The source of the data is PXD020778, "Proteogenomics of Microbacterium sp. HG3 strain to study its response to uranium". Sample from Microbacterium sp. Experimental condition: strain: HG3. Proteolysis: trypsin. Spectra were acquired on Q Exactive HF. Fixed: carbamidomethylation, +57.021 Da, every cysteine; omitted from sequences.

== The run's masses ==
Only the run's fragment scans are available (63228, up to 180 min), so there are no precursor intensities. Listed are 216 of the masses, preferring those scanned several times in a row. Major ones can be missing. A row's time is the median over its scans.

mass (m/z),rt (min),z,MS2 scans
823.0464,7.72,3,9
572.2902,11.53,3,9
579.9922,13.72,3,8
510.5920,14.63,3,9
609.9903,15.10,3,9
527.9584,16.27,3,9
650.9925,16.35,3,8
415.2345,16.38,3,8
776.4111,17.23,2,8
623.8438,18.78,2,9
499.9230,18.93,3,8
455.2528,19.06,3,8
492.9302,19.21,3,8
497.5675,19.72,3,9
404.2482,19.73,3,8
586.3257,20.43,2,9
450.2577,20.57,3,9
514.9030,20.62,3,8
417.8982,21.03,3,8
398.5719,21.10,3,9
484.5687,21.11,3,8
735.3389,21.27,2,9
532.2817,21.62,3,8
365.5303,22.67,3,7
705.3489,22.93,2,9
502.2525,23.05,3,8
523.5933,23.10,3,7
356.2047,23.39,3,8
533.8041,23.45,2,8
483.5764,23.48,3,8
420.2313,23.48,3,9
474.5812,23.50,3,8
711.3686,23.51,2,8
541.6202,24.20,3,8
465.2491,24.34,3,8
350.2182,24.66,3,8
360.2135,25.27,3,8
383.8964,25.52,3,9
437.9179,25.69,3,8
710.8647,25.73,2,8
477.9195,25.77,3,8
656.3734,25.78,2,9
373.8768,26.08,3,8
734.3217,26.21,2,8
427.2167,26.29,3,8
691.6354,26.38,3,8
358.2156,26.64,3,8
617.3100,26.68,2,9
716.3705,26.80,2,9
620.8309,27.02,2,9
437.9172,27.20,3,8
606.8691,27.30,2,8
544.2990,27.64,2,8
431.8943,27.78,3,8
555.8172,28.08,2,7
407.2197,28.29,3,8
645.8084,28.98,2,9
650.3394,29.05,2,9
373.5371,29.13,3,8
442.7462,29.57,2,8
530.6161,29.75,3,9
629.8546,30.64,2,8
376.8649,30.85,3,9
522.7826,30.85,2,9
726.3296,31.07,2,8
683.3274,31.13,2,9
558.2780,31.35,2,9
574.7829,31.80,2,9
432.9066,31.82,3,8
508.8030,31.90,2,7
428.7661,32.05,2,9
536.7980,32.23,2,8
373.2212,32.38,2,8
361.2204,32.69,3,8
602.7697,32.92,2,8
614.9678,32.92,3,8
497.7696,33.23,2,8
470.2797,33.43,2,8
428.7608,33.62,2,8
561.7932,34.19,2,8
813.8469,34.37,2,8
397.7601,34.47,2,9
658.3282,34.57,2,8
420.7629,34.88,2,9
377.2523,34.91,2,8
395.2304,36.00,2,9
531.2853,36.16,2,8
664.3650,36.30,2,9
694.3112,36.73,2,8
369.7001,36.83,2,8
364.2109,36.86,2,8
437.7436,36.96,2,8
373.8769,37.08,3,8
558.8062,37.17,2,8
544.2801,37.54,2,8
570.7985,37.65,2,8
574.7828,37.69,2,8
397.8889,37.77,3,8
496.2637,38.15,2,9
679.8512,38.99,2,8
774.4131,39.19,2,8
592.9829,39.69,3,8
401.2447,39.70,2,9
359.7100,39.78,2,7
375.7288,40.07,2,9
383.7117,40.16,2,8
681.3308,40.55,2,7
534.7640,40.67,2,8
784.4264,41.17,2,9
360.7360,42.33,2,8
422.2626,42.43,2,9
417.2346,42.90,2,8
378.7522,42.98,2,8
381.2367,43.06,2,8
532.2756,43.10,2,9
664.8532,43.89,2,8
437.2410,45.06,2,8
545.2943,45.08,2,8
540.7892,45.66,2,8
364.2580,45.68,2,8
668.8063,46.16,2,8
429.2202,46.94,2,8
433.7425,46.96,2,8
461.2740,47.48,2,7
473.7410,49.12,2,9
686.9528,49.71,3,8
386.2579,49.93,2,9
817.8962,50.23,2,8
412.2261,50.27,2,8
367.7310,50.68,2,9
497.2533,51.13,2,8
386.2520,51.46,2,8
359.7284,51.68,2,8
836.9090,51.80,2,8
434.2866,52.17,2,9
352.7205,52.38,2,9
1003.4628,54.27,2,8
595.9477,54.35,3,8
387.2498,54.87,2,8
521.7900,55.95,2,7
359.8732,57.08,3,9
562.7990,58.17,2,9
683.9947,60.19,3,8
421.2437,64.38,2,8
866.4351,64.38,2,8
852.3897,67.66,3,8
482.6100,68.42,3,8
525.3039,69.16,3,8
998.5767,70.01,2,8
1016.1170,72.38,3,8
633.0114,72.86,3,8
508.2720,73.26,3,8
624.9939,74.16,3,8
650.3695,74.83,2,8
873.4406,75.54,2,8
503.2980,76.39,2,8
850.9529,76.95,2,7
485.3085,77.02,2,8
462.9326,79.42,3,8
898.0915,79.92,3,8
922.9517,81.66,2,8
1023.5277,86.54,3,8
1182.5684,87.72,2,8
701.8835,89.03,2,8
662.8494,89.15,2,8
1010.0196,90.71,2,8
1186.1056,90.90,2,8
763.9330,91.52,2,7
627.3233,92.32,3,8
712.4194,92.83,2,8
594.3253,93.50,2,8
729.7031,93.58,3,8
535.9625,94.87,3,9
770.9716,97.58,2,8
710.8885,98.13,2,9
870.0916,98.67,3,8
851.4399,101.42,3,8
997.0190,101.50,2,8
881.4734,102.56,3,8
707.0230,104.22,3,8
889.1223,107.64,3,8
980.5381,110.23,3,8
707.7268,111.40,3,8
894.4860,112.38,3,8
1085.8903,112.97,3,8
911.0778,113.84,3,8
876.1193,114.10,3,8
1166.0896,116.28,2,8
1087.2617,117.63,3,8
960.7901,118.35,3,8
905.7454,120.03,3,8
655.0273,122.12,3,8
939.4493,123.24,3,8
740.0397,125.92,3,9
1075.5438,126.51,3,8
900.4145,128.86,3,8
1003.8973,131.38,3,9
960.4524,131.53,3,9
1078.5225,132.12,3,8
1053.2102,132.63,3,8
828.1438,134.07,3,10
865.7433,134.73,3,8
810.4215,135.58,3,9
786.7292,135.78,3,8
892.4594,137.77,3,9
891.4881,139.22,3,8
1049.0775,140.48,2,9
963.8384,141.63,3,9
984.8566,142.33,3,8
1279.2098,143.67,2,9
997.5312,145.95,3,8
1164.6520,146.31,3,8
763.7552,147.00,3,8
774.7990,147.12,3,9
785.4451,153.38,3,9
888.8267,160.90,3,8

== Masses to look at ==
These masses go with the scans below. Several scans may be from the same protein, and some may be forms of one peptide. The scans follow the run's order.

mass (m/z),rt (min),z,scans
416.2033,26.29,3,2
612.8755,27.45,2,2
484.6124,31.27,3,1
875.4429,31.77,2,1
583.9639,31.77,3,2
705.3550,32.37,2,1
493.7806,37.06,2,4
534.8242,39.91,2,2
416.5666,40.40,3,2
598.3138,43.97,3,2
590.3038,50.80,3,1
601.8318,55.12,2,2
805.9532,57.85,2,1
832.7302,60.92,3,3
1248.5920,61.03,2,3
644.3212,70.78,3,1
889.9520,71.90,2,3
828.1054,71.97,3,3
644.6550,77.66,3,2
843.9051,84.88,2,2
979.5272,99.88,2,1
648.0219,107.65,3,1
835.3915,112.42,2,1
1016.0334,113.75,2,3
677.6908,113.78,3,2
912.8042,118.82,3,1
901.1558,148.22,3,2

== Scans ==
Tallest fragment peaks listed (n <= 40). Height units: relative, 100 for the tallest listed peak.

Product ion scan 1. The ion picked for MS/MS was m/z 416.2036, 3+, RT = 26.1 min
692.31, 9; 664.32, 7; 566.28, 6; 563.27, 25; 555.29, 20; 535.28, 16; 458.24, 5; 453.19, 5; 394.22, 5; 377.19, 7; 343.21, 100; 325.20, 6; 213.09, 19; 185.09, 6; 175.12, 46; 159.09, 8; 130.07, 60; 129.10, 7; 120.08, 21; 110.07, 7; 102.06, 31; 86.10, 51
Identified fragments:
- 175.12: y1+ +R
- 343.21: y3+ +PA
- 458.24: y4+ +D
- 555.29: y5+ +P
- 377.19: b3+ +RYG
- 692.31: b5+ +WE
- 325.20: y3-H2O+
- 664.32: a5+
- 185.09: int. PD-CO
- 213.09: int. PD
- 102.06: immonium E
- 159.09: immonium W
Potential peptides:
- RYGWEPDPAR	99%
Source protein: Aminotransferase class I/II-fold pyridoxal phosphate-dependent enzyme (NMQ05_08085, A0ACD4BAS5, Microbacterium maritypicum)

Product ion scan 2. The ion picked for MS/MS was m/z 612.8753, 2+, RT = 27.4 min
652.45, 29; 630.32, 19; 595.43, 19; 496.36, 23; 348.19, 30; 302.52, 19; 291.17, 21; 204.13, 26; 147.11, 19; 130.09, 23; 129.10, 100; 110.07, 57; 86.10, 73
Identified fragments:
- 147.11: y1+ +K
- 204.13: y2+ +G
- 291.17: y3+ +S
- 348.19: y4+ +G
- 630.32: y7+ +GPQ
- 496.36: b4+
- 595.43: b5+ +V
- 652.45: b6+ +G
- 129.10: y1-H2O+
- 130.09: y1-NH3+
- 86.10: immonium L/I
Potential peptides:
- RLLIVGPQGSGK	99%
Source protein: Adenylate kinase (NMQ05_14495, A0ACD4B474, Microbacterium maritypicum)

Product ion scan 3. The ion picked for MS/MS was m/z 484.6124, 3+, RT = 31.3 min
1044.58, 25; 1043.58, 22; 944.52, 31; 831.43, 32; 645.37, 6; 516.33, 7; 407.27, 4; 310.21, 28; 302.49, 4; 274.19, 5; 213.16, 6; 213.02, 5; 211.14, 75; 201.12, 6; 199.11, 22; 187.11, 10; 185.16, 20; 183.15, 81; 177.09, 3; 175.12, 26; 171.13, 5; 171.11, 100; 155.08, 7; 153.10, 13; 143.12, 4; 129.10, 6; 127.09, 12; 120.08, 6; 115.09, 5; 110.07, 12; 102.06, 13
Identified fragments:
- 175.12: y1+ +R
- 274.19: y2+ +V
- 516.33: y4+ +NK
- 645.37: y5+ +E
- 831.43: y7+ +GE
- 944.52: y8+ +L
- 1043.58: y9+ +V
- 199.11: b2+ +TP
- 171.11: a2+
- 183.15: int. PI-CO
- 185.16: int. IV-CO
- 211.14: int. PI
- 213.16: int. IV
- 310.21: int. PIV
- 407.27: int. PPIV
- 102.06: immonium E
- 1044.58: y9+ 13C
Potential peptides:
- TPPIVLGEENKVR	99%
Source protein: histidine kinase (PWF71_12680, A0AAJ5SH33, Microbacterium maritypicum)

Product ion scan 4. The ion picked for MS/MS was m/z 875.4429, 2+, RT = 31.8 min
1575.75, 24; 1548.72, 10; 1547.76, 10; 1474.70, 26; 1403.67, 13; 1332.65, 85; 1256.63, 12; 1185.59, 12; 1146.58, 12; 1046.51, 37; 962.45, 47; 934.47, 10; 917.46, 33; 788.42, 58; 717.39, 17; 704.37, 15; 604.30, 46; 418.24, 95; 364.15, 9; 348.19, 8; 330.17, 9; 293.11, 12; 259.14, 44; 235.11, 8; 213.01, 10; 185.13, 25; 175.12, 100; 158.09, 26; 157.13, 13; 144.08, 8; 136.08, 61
Identified fragments:
- 175.12: y1+ +R
- 418.24: y4+ +AAT
- 604.30: y6+ +GE
- 717.39: y7+ +L
- 788.42: y8+ +A
- 917.46: y9+ +E
- 1046.51: y10+ +E
- 185.13: b2+ +IA
- 348.19: b3+ +Y
- 704.37: b6+ +EAR
- 962.45: b8+ +EE
- 1146.58: b10+ +AL
- 1332.65: b12+ +GE
- 1403.67: b13+ +A
- 1474.70: b14+ +A
- 1575.75: b15+ +T
- 158.09: y1-NH3+
- 259.14: y2-NH3+
- 330.17: y3-NH3+
- 1256.63: y12-NH3+
- 1547.76: y14-H2O+
- 1548.72: y14-NH3+
- 1185.59: b11-H2O+
- 157.13: a2+
- 934.47: a8+
- 235.11: int. AY
- 293.11: int. YE
- 364.15: int. AYE
- 136.08: immonium Y
Potential peptides:
- IAYEAREEALGEAATR	99%

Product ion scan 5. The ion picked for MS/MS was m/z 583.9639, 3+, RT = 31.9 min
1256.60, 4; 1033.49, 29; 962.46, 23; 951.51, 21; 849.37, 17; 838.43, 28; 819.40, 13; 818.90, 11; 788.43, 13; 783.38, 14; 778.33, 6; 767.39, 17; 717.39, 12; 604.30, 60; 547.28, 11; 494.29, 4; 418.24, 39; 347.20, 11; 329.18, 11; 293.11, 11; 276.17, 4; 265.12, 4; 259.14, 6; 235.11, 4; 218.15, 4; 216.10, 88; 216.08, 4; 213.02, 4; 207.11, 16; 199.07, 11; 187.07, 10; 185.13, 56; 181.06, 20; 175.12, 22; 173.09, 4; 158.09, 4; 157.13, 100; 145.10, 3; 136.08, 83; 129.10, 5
The same neutral mass as scan 4, in a different charge state and at about the same time. The peaks in common include scan 4's b2+, b8+, y1+, y4+, y6+, y7+ and y8+.
Identified fragments:
- 175.12: y1+ +R
- 276.17: y2+ +T
- 347.20: y3+ +A
- 418.24: y4+ +A
- 547.28: y5+ +E
- 604.30: y6+ +G
- 717.39: y7+ +L
- 788.43: y8+ +A
- 783.38: y14++
- 818.90: y15++ +A
- 185.13: b2+ +IA
- 962.46: b8+
- 1033.49: b9+ +A
- 158.09: y1-NH3+
- 259.14: y2-NH3+
- 157.13: a2+
- 145.10: int. AT-CO
- 173.09: int. AT
- 187.07: int. GE
- 207.11: int. AY-CO
- 235.11: int. AY
- 265.12: int. YE-CO
- 293.11: int. YE
- 136.08: immonium Y
- 819.40: y15++ 13C
Potential peptides:
- IAYEAREEALGEAATR	99%
Probable second peptide in the scan: SQIAGSEYLAK (2+, m/z 583.81): b2+ 216.10, y2+ 218.15, b3+ 329.18, y4+ 494.29, y7+ 767.39, y8+ 838.43, y9+ 951.51

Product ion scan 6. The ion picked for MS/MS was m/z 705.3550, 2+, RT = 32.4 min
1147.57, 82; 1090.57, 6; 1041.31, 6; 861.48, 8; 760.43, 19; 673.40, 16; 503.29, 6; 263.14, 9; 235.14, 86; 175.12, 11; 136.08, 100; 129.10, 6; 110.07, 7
Identified fragments:
- 175.12: y1+ +R
- 503.29: y5+
- 673.40: y7+ +GL
- 760.43: y8+ +S
- 861.48: y9+ +T
- 1147.57: y13+
- 263.14: b2+ +YV
- 235.14: a2+
- 136.08: immonium Y
Potential peptides:
- YVGGGDTSGLGTAVR	99%
Source protein: Glycosyltransferase family 2 protein (F6W70_12285, A0AAD3X2A7, Microbacterium maritypicum)

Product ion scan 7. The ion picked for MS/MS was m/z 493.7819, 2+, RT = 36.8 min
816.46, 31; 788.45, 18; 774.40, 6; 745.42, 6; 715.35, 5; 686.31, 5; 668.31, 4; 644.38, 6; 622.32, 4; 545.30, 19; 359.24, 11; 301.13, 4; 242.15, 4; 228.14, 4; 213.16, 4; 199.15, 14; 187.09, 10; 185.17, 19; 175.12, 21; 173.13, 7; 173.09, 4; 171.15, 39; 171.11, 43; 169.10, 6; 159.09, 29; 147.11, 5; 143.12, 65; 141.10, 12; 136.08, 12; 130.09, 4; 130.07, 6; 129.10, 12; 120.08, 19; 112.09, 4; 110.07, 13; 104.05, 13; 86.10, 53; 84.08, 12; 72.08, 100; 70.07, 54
Identified fragments:
- 175.12: y1+ +R
- 359.24: y3+ +LA
- 545.30: y5+ +AD
- 644.38: y6+ +V
- 745.42: y7+ +T
- 816.46: y8+ +A
- 171.11: b2+ +AV
- 242.15: b3+ +A
- 143.12: a2+
- 173.09: int. AT
- 72.08: immonium V
- 86.10: immonium L/I
- 112.09: immonium R-NH3
Potential peptides:
- AVATVADLAR	90%

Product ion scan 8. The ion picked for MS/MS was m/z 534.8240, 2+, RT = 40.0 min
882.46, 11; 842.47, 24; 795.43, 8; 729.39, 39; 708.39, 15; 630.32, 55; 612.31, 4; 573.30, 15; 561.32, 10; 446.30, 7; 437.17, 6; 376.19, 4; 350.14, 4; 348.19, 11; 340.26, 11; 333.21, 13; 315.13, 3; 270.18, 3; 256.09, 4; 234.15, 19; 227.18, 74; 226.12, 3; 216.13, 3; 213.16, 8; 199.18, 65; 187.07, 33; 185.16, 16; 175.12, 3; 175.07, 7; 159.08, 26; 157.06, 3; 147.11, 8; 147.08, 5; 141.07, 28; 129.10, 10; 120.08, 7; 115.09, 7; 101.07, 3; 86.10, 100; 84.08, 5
Against scan 2, the neutral mass is about 156.10 Da lighter. Shared peaks include scan 2's y1+, y4+ and y7+. Moved by the same mass: scan 2's b4+ to 340.26 (b3+ here).
Identified fragments:
- 147.11: y1+ +K
- 348.19: y4+ +GSG
- 573.30: y6+ +PQ
- 630.32: y7+ +G
- 729.39: y8+ +V
- 842.47: y9+ +I
- 227.18: b2+ +LL
- 340.26: b3+ +I
- 129.10: y1-H2O+
- 612.31: y7-H2O+
- 199.18: a2+
- 185.16: int. IV-CO
- 213.16: int. IV
- 226.12: int. PQ
- 270.18: int. IVG
- 84.08: immonium K-NH3
- 86.10: immonium L/I
- 101.07: immonium Q
Potential peptides:
- LLIVGPQGSGK	98%
Source protein: Adenylate kinase (NMQ05_14495, A0ACD4B474, Microbacterium maritypicum)
Probable second peptide in the scan: ADSSFDIVSK (2+, m/z 534.76): b2+ 187.07, y2+ 234.15, y3+ 333.21, y4+ 446.30, y5+ 561.32, y6+ 708.39, y7+ 795.43, y8+ 882.46

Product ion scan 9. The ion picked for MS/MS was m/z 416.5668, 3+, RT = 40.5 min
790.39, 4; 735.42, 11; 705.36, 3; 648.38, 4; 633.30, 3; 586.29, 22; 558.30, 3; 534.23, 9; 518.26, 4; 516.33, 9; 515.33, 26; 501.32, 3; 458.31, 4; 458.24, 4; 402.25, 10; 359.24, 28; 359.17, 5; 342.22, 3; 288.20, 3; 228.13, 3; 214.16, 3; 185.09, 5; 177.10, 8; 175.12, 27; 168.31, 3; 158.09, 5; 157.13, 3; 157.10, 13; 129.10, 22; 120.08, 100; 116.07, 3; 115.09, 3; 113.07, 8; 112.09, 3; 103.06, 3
Identified fragments:
- 175.12: y1+ +R
- 288.20: y2+ +L
- 359.24: y3+ +A
- 458.31: y4+ +V
- 515.33: y5+ +G
- 359.17: b3+ +SRD
- 458.24: b4+ +V
- 586.29: b6+ +AG
- 790.39: b8+ +FG
- 158.09: y1-NH3+
- 342.22: y3-NH3+
- 558.30: a6+
- 129.10: int. GV-CO
- 157.10: int. GV
- 228.13: int. VAG
- 112.09: immonium R-NH3
- 120.08: immonium F
Potential peptides:
- SRDVAGFGVALR	99%

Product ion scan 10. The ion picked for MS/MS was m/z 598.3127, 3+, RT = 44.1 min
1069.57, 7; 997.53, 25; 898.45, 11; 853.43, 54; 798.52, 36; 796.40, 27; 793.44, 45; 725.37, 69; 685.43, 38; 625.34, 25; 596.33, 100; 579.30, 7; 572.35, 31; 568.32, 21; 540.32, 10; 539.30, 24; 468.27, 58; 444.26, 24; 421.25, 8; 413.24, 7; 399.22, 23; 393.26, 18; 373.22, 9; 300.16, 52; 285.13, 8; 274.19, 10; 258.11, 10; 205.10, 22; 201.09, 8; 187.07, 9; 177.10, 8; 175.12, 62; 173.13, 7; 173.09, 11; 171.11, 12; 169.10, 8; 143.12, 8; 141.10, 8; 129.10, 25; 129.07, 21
Identified fragments:
- 175.12: y1+ +R
- 274.19: y2+ +V
- 468.27: y4+ +GH
- 539.30: y5+ +A
- 596.33: y6+ +G
- 725.37: y7+ +E
- 796.40: y8+ +A
- 853.43: y9+ +G
- 171.11: b2+ +VA
- 421.25: b4+ +LH
- 568.32: b5+ +F
- 625.34: b6+ +G
- 793.44: b8+ +PA
- 997.53: b10+ +FG
- 579.30: y6-NH3+
- 143.12: a2+
- 393.26: a4+
- 129.07: int. GA
- 141.10: int. PA-CO
- 169.10: int. PA
- 173.09: int. AE-CO
- 177.10: int. FG-CO
- 187.07: int. EG
- 201.09: int. AE
- 205.10: int. FG
- 258.11: int. GAE
- 285.13: int. HF
Potential peptides:
- VALHFGPAFGAEGAGHVR	99%
Source protein: Aminotransferase class I/II-fold pyridoxal phosphate-dependent enzyme (NMQ05_08085, A0ACD4BAS5, Microbacterium maritypicum)

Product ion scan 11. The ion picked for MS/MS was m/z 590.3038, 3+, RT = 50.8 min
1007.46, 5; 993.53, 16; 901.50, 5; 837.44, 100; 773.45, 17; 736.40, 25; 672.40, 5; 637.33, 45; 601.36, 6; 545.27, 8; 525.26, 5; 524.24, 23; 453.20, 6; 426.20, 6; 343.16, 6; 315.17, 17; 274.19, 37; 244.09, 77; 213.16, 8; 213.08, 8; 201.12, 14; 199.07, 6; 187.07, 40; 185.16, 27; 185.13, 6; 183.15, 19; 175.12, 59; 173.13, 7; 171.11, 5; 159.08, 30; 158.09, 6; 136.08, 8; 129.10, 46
Identified fragments: nothing assigned
Potential peptides: none found

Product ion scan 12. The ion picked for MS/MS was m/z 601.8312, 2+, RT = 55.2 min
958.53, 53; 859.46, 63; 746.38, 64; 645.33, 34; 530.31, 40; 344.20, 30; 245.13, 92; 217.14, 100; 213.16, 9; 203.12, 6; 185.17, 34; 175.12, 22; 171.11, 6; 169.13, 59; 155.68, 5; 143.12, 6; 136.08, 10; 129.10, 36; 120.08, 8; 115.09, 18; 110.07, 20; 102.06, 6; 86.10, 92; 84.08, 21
Identified fragments: nothing assigned
Potential peptides: unidentified

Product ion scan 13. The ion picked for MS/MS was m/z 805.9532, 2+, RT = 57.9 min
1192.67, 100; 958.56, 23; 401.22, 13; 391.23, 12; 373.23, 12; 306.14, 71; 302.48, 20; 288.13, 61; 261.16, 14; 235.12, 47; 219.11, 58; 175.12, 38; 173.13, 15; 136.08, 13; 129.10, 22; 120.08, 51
Identified fragments:
- 261.16: y3+ +GGK
- 958.56: y10+
- 1192.67: y12+ +PH
- 219.11: b2+ +FA
- 306.14: b3+ +S
- 129.10: y1-H2O+
- 288.13: b3-H2O+
- 401.22: b4-H2O+
- 235.12: int. PH
- 120.08: immonium F
Potential peptides:
- FASIPHATLIAVEGGK	90%

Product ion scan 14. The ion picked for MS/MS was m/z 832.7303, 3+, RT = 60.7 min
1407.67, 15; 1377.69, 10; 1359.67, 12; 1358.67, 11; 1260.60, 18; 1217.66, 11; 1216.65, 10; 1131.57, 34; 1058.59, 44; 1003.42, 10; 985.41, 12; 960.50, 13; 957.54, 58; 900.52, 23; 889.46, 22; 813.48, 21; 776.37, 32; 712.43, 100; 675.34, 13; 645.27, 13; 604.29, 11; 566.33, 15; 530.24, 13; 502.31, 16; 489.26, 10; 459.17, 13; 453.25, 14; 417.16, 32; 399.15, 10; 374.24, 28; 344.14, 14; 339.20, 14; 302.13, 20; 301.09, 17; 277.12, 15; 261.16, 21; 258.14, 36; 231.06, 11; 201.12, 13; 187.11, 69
Identified fragments:
- 374.24: y3+ +NIK
- 712.43: y6+ +PIQ
- 813.48: y7+ +T
- 900.52: y8+ +S
- 957.54: y9+ +G
- 1058.59: y10+ +T
- 1216.65: y12+ +SA
- 187.11: b2+ +SV
- 302.13: b3+ +D
- 417.16: b4+ +D
- 530.24: b5+ +L
- 645.27: b6+ +D
- 1358.67: y13-H2O+
- 1359.67: y13-NH3+
- 399.15: b4-H2O+
- 1003.42: b10-H2O+
- 201.12: int. TV
- 231.06: int. DD
- 339.20: int. PIQ
- 344.14: int. DDL
- 453.25: int. PIQN
- 459.17: int. DDLD
- 566.33: int. PIQNI
- 1217.66: y12+ 13C
Potential peptides:
- SVDDLDSSTTVCSATGSTPIQNIK	99%
Probable second peptide in the scan: SGIFEGNALTADEVNK (2+, m/z 832.91): b3+ 258.14, y2+ 261.16, y4+ 489.26, y5+ 604.29, y7+ 776.37, y8+ 889.46, y9+ 960.50, y11+ 1131.57, y12+ 1260.60, y13+ 1407.67

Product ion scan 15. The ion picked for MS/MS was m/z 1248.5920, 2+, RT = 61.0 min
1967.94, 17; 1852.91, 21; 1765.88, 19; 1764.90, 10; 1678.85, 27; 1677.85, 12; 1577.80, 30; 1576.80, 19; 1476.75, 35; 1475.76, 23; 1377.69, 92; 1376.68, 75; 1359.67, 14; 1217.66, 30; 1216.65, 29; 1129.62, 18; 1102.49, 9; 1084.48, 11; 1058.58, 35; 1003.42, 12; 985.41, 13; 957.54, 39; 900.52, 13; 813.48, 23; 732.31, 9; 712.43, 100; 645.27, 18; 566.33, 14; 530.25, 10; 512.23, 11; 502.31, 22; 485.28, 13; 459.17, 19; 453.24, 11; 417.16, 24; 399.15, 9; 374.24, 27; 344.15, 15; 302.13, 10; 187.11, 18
Same neutral mass as scan 14, at another charge and at about the same time. Recurring here: scan 14's b6+, y3+, y6+, y7+, y8+, y9+, y10+ and y12+.
Identified fragments:
- 374.24: y3+ +NIK
- 712.43: y6+ +PIQ
- 813.48: y7+ +T
- 900.52: y8+ +S
- 957.54: y9+ +G
- 1058.58: y10+ +T
- 1129.62: y11+ +A
- 1216.65: y12+ +S
- 1376.68: y13+ +C
- 1475.76: y14+ +V
- 1576.80: y15+ +T
- 1677.85: y16+ +T
- 187.11: b2+ +SV
- 302.13: b3+ +D
- 417.16: b4+ +D
- 530.25: b5+ +L
- 645.27: b6+ +D
- 732.31: b7+ +S
- 485.28: y4-NH3+
- 399.15: b4-H2O+
- 512.23: b5-H2O+
- 1003.42: b10-H2O+
- 1102.49: b11-H2O+
- 344.15: int. DDL
- 453.24: int. PIQN
- 459.17: int. DDLD
- 566.33: int. PIQNI
- 1217.66: y12+ 13C
- 1377.69: y13+ 13C
- 1476.75: y14+ 13C
- 1577.80: y15+ 13C
Potential peptides:
- SVDDLDSSTTVCSATGSTPIQNIK	99%

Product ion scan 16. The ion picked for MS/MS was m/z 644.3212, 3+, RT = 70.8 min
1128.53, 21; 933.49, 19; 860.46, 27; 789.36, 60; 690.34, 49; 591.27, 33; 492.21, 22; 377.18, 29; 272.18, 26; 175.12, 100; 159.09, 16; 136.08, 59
Identified fragments:
- 175.12: y1+ +R
- 377.18: y3+ +SD
- 492.21: y4+ +D
- 591.27: y5+ +V
- 690.34: y6+ +V
- 789.36: b7+
- 1128.53: b10+ +PIE
Potential peptides:
- RFSPEDGPIEIVVDSDR	90%
Source protein: histidine kinase (PWF71_12680, A0AAJ5SH33, Microbacterium maritypicum)

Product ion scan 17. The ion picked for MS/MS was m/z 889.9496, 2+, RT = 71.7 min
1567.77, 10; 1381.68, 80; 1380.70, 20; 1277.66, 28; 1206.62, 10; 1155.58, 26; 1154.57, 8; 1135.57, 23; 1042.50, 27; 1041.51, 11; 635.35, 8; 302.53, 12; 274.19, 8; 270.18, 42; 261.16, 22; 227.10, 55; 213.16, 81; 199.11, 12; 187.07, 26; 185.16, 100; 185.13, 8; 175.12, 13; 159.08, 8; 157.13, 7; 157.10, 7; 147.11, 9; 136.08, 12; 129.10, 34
Identified fragments:
- 147.11: y1+ +K
- 261.16: y2+ +N
- 635.35: y6+
- 1041.51: y10+
- 1154.57: y11+ +L
- 1380.70: y13+ +PE
- 213.16: b2+ +LV
- 270.18: b3+ +G
- 129.10: y1-H2O+
- 185.16: a2+
- 157.10: int. VG
- 159.08: int. GE-CO
- 187.07: int. GE
- 199.11: int. EP-CO
- 227.10: int. EP
- 136.08: immonium Y
Potential peptides:
- LVGEPELGGEYGFAVNK	99%

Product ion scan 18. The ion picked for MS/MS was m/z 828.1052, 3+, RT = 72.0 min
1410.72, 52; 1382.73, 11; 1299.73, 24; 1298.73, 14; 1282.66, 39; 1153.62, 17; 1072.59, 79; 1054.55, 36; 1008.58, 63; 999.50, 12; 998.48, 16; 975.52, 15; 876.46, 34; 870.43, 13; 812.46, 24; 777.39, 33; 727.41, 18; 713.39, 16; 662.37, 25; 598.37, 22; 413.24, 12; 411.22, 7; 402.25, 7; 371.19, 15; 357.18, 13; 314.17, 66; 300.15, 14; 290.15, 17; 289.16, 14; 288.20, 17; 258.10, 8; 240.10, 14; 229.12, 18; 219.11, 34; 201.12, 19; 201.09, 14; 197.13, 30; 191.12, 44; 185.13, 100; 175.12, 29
Identified fragments:
- 175.12: y1+ +R
- 289.16: y2+ +N
- 402.25: y3+ +I
- 662.37: y5+ +M[+15.9949]I
- 777.39: y6+ +D
- 876.46: y7+ +V
- 975.52: y8+ +V
- 1072.59: y9+ +P
- 185.13: b2+ +IA
- 314.17: b3+ +E
- 413.24: b4+ +V
- 1054.55: b10+
- 1153.62: b11+ +V
- 1282.66: b12+ +E
- 1410.72: b13+ +Q
- 598.37: y5-CH4SO+
- 713.39: y6-CH4SO+
- 812.46: y7-CH4SO+
- 1008.58: y9-CH4SO+
- 1382.73: a13+
- 197.13: int. PV
- 201.09: int. AE
- 201.12: int. EV-CO
- 229.12: int. EV
- 300.15: int. AEV
- 357.18: int. VEQ
- 371.19: int. AEVA
- 411.22: int. PVVD
Potential peptides:
- IAEVAADRVEVEQPVVDM[+15.9949]IINR	99%

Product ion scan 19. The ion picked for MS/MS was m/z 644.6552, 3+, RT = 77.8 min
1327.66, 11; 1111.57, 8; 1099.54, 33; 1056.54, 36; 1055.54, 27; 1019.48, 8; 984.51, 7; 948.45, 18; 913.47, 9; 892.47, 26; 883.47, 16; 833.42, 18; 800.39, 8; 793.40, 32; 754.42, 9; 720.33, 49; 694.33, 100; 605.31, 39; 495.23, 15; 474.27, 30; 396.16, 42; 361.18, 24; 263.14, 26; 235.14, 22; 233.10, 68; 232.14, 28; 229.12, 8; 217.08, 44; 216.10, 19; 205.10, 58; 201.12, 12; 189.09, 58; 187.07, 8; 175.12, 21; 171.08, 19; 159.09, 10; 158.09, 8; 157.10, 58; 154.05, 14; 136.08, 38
Identified fragments:
- 175.12: y1+ +R
- 232.14: y2+ +G
- 361.18: y3+ +E
- 474.27: y4+ +I
- 605.31: y5+ +M
- 720.33: y6+ +D
- 833.42: y7+ +L
- 948.45: y8+ +D
- 1019.48: y9+ +A
- 217.08: b2+ +SE
- 800.39: b8+
- 913.47: b9+ +L
- 984.51: b10+ +A
- 1099.54: b11+ +D
- 1327.66: b13+ +LD
- 158.09: y1-NH3+
- 189.09: a2+
Potential peptides:
- SEEGLRAGLADLDMIEGR	99%
Probable second peptide in the scan: TMYVVPFSMGR (2+, m/z 644.32): b2+ 233.10, b3+ 396.16, b4+ 495.23, y6+ 694.33, y7+ 793.40, y8+ 892.47, y9+ 1055.54

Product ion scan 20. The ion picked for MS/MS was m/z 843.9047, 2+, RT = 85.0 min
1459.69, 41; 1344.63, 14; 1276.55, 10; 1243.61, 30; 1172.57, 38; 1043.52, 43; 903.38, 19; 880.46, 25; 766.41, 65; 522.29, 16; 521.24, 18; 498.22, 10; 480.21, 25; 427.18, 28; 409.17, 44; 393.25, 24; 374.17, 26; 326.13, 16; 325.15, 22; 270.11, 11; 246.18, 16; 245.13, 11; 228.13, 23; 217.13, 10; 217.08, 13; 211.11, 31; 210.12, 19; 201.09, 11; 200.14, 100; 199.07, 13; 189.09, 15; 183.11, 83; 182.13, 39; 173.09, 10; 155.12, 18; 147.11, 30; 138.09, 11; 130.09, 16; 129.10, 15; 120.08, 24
Identified fragments:
- 147.11: y1+ +K
- 246.18: y2+ +V
- 393.25: y3+ +F
- 522.29: y4+ +E
- 766.41: y6+ +PF
- 880.46: y7+ +N
- 1043.52: y8+ +Y
- 1172.57: y9+ +E
- 1243.61: y10+ +A
- 1459.69: y12+ +DT
- 228.13: b2+ +QV
- 129.10: y1-H2O+
- 130.09: y1-NH3+
- 210.12: b2-H2O+
- 211.11: b2-NH3+
- 325.15: b3-H2O+
- 326.13: b3-NH3+
- 427.18: b4-NH3+
- 498.22: b5-NH3+
- 903.38: b8-H2O+
- 1276.55: b11-H2O+
- 200.14: a2+
- 173.09: int. TA
- 189.09: int. DT-CO
- 199.07: int. DT-H2O
- 201.09: int. AE
- 217.08: int. DT
- 217.13: int. PF-CO
- 245.13: int. PF
- 374.17: int. PFE
- 521.24: int. PFEF
- 120.08: immonium F
Potential peptides:
- QVDTAEYNPFEFVK	99%

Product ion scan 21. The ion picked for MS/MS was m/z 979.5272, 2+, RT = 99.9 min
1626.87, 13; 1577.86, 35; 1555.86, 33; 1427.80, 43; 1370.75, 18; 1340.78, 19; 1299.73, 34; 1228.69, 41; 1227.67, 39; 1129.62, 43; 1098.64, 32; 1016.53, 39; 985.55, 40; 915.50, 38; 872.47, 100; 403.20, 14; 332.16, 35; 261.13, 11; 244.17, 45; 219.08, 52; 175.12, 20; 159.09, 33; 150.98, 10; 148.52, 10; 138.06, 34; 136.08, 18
Identified fragments:
- 175.12: y1+ +R
- 872.47: y7+
- 985.55: y8+ +L
- 1098.64: y9+ +I
- 1227.67: y10+ +E
- 1340.78: y11+ +L
- 1427.80: y12+ +S
- 1555.86: y13+ +Q
- 219.08: b2+ +AM[+15.9949]
- 332.16: b3+ +L
- 403.20: b4+ +A
- 261.13: int. M[+15.9949]L
Potential peptides:
- AM[+15.9949]LAQSLEILPIECVVR	99%

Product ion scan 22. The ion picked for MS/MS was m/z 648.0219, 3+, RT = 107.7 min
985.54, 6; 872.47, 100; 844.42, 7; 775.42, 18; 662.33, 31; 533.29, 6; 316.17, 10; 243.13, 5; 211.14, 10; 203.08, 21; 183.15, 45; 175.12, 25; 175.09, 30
Relative to scan 21, this peptide measures about 16.00 Da lighter. The peaks in common include scan 21's y1+ and y7+. Moved by the same mass: scan 21's b2+ to 203.08, b3+ to 316.17.
Identified fragments:
- 175.12: y1+ +R
- 533.29: y4+ +CVV
- 662.33: y5+ +E
- 775.42: y6+ +I
- 872.47: y7+ +P
- 203.08: b2+ +AM
- 316.17: b3+ +L
- 844.42: b8+
- 175.09: a2+
- 183.15: int. LP-CO
- 211.14: int. LP
- 243.13: int. LE
Potential peptides:
- AMLAQSLEILPIECVVR	99%

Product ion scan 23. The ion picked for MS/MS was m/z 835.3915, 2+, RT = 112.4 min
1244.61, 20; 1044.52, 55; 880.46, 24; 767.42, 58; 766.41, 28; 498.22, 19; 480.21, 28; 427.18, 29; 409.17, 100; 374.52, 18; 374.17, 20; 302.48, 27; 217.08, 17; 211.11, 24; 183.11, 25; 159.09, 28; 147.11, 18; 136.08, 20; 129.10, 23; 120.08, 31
Relative to scan 20, the neutral mass is about 17.03 Da lighter. The peaks in common include that scan's y1+, y6+ and y7+. Moved by the same mass: scan 20's b2+ to 211.11.
Identified fragments:
- 147.11: y1+ +K
- 766.41: y6+
- 880.46: y7+ +N
- 211.11: b2+ +[-17.0265]-QV
- 427.18: b4+ +DT
- 498.22: b5+ +A
- 129.10: y1-H2O+
- 409.17: b4-H2O+
- 480.21: b5-H2O+
- 183.11: a2+
- 217.08: int. DT
- 374.17: int. PFE
- 120.08: immonium F
- 136.08: immonium Y
Potential peptides:
- [-17.0265]-QVDTAEYNPFEFVK	90%

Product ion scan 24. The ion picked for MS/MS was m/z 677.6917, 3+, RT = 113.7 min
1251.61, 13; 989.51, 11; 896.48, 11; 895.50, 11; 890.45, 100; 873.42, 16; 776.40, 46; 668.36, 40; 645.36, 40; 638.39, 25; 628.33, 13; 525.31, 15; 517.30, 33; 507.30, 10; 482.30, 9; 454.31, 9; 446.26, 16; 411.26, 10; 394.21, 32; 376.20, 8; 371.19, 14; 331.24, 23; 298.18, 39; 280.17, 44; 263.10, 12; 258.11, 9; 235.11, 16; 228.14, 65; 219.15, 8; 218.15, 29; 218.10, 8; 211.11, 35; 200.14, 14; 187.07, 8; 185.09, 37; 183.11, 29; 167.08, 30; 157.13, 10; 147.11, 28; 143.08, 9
Identified fragments:
- 147.11: y1+ +K
- 218.15: y2+ +A
- 331.24: y3+ +L
- 446.26: y4+ +D
- 517.30: y5+ +A
- 645.36: y6+ +Q
- 776.40: y7+ +M
- 890.45: y8+ +N
- 989.51: y9+ +V
- 1251.61: y11+ +DF
- 228.14: b2+ +IN
- 525.31: b5+ +PSI
- 638.39: b6+ +L
- 895.50: b9+ +AAD
- 628.33: y6-NH3+
- 873.42: y8-NH3+
- 211.11: b2-NH3+
- 394.21: b4-H2O+
- 507.30: b5-H2O+
- 200.14: a2+
- 143.08: int. AA
- 167.08: int. PS-H2O
- 185.09: int. PS
- 187.07: int. AD
- 235.11: int. DF-CO
- 258.11: int. AAD
- 263.10: int. DF
- 280.17: int. PSI-H2O
- 298.18: int. PSI
- 371.19: int. LAAD
- 411.26: int. PSIL
- 482.30: int. PSILA
- 219.15: y2+ 13C
Potential peptides:
- INPSILAADFVNMQADLAK	99%

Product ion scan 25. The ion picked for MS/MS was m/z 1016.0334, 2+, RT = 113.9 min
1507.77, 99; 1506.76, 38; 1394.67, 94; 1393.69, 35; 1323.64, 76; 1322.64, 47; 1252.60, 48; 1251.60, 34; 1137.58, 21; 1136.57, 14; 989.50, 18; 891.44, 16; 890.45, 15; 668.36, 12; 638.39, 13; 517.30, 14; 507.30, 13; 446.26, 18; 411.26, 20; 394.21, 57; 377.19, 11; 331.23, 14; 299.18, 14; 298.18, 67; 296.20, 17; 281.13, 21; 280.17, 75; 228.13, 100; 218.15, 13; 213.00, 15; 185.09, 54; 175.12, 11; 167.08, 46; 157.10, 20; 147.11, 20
Same neutral mass as scan 24, in a different charge state and at about the same time. Shared peaks include that scan's y1+, y2+, y3+, y4+, y5+, y8+, y9+ and y11+.
Identified fragments:
- 147.11: y1+ +K
- 218.15: y2+ +A
- 331.23: y3+ +L
- 446.26: y4+ +D
- 517.30: y5+ +A
- 890.45: y8+ +NMQ
- 989.50: y9+ +V
- 1136.57: y10+ +F
- 1251.60: y11+ +D
- 1322.64: y12+ +A
- 1393.69: y13+ +A
- 1506.76: y14+ +L
- 228.13: b2+ +IN
- 638.39: b6+
- 394.21: b4-H2O+
- 507.30: b5-H2O+
- 280.17: int. PSI-H2O
- 298.18: int. PSI
- 411.26: int. PSIL
- 891.44: y8+ 13C
- 1252.60: y11+ 13C
- 1323.64: y12+ 13C
Potential peptides:
- INPSILAADFVNMQADLAK	99%

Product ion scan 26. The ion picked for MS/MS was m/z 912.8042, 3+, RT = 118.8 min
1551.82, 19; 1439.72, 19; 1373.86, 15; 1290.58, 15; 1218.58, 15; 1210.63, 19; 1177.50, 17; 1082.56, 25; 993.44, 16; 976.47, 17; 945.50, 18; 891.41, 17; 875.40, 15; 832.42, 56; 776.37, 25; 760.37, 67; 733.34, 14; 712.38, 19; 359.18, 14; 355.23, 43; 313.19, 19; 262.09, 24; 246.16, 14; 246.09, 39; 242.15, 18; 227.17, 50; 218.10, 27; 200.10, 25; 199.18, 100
Identified fragments:
- 246.16: y2+ +AR
- 733.34: y7+
- 832.42: y8+ +V
- 945.50: y9+ +I
- 1082.56: y10+ +H
- 1210.63: y11+ +Q
- 1551.82: y14+ +LDL
- 227.17: b2+ +IL
- 355.23: b3+ +Q
- 199.18: a2+
- 200.10: int. QA
- 242.15: int. LQ
- 313.19: int. LQA
Potential peptides:
- ILQAMDDALDVLDLQHIVETAGEAR	90%
Probable second peptide in the scan: NMITGAAQM[+15.9949]DGAILVVAATDGPM[+15.9949]AQTR (3+, m/z 912.45): b2+ 246.09, b3+ 359.18, y7+ 776.37, b12+ 1177.50, b13+ 1290.58

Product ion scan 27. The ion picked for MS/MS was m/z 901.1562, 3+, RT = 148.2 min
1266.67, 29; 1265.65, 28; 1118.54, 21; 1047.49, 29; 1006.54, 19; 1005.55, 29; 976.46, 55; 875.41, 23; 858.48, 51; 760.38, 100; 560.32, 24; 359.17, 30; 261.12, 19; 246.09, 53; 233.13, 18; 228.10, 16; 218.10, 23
Identified fragments:
- 560.32: y6+
- 858.48: y9+ +GQI
- 1005.55: y10+ +F
- 1265.65: y12+ +PY
- 228.10: b3-H2O+
Potential peptides:
- GTSPVIALLVADIADPYFGQIASGVAR	60%

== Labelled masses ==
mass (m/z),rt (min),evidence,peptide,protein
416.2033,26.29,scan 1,RYGWEPDPAR,Aminotransferase class I/II-fold pyridoxal phosphate-dependent enzyme (A0ACD4BAS5)
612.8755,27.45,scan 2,RLLIVGPQGSGK,Adenylate kinase (A0ACD4B474)
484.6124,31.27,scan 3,TPPIVLGEENKVR,histidine kinase (A0AAJ5SH33)
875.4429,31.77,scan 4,IAYEAREEALGEAATR,-
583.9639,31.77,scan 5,IAYEAREEALGEAATR,-
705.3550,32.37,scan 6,YVGGGDTSGLGTAVR,Glycosyltransferase family 2 protein (A0AAD3X2A7)
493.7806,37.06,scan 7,AVATVADLAR,-
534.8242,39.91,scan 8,LLIVGPQGSGK,Adenylate kinase (A0ACD4B474)
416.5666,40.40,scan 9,SRDVAGFGVALR,-
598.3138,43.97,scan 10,VALHFGPAFGAEGAGHVR,Aminotransferase class I/II-fold pyridoxal phosphate-dependent enzyme (A0ACD4BAS5)
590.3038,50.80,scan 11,unknown,-
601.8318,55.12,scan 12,unknown,-
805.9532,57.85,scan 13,FASIPHATLIAVEGGK,-
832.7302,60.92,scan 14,SVDDLDSSTTVCSATGSTPIQNIK,-
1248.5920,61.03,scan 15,SVDDLDSSTTVCSATGSTPIQNIK,-
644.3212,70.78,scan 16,RFSPEDGPIEIVVDSDR,histidine kinase (A0AAJ5SH33)
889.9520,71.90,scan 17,LVGEPELGGEYGFAVNK,-
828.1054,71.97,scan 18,IAEVAADRVEVEQPVVDM[+15.9949]IINR,-
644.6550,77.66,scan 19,SEEGLRAGLADLDMIEGR,-
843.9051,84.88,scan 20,QVDTAEYNPFEFVK,-
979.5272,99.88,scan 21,AM[+15.9949]LAQSLEILPIECVVR,-
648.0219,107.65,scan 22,AMLAQSLEILPIECVVR,-
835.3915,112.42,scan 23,[-17.0265]-QVDTAEYNPFEFVK,-
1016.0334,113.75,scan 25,INPSILAADFVNMQADLAK,-
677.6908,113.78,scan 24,INPSILAADFVNMQADLAK,-
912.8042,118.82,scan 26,ILQAMDDALDVLDLQHIVETAGEAR,-
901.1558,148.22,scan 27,GTSPVIALLVADIADPYFGQIASGVAR (uncertain),-

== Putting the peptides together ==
- Scans 1 and 10: 2 peptides of Aminotransferase class I/II-fold pyridoxal phosphate-dependent enzyme (NMQ05_08085, A0ACD4BAS5, Microbacterium maritypicum). These scans cover residues 76-85 and 344-361 of its 384 residues.
- Scans 2 and 8: 2 peptides of Adenylate kinase (NMQ05_14495, A0ACD4B474, Microbacterium maritypicum). These scans cover residues 6-17 of its 201 residues.
- Scans 3 and 16: 2 peptides of histidine kinase (PWF71_12680, A0AAJ5SH33, Microbacterium maritypicum). These scans cover residues 423-435 and 447-463 of its 564 residues.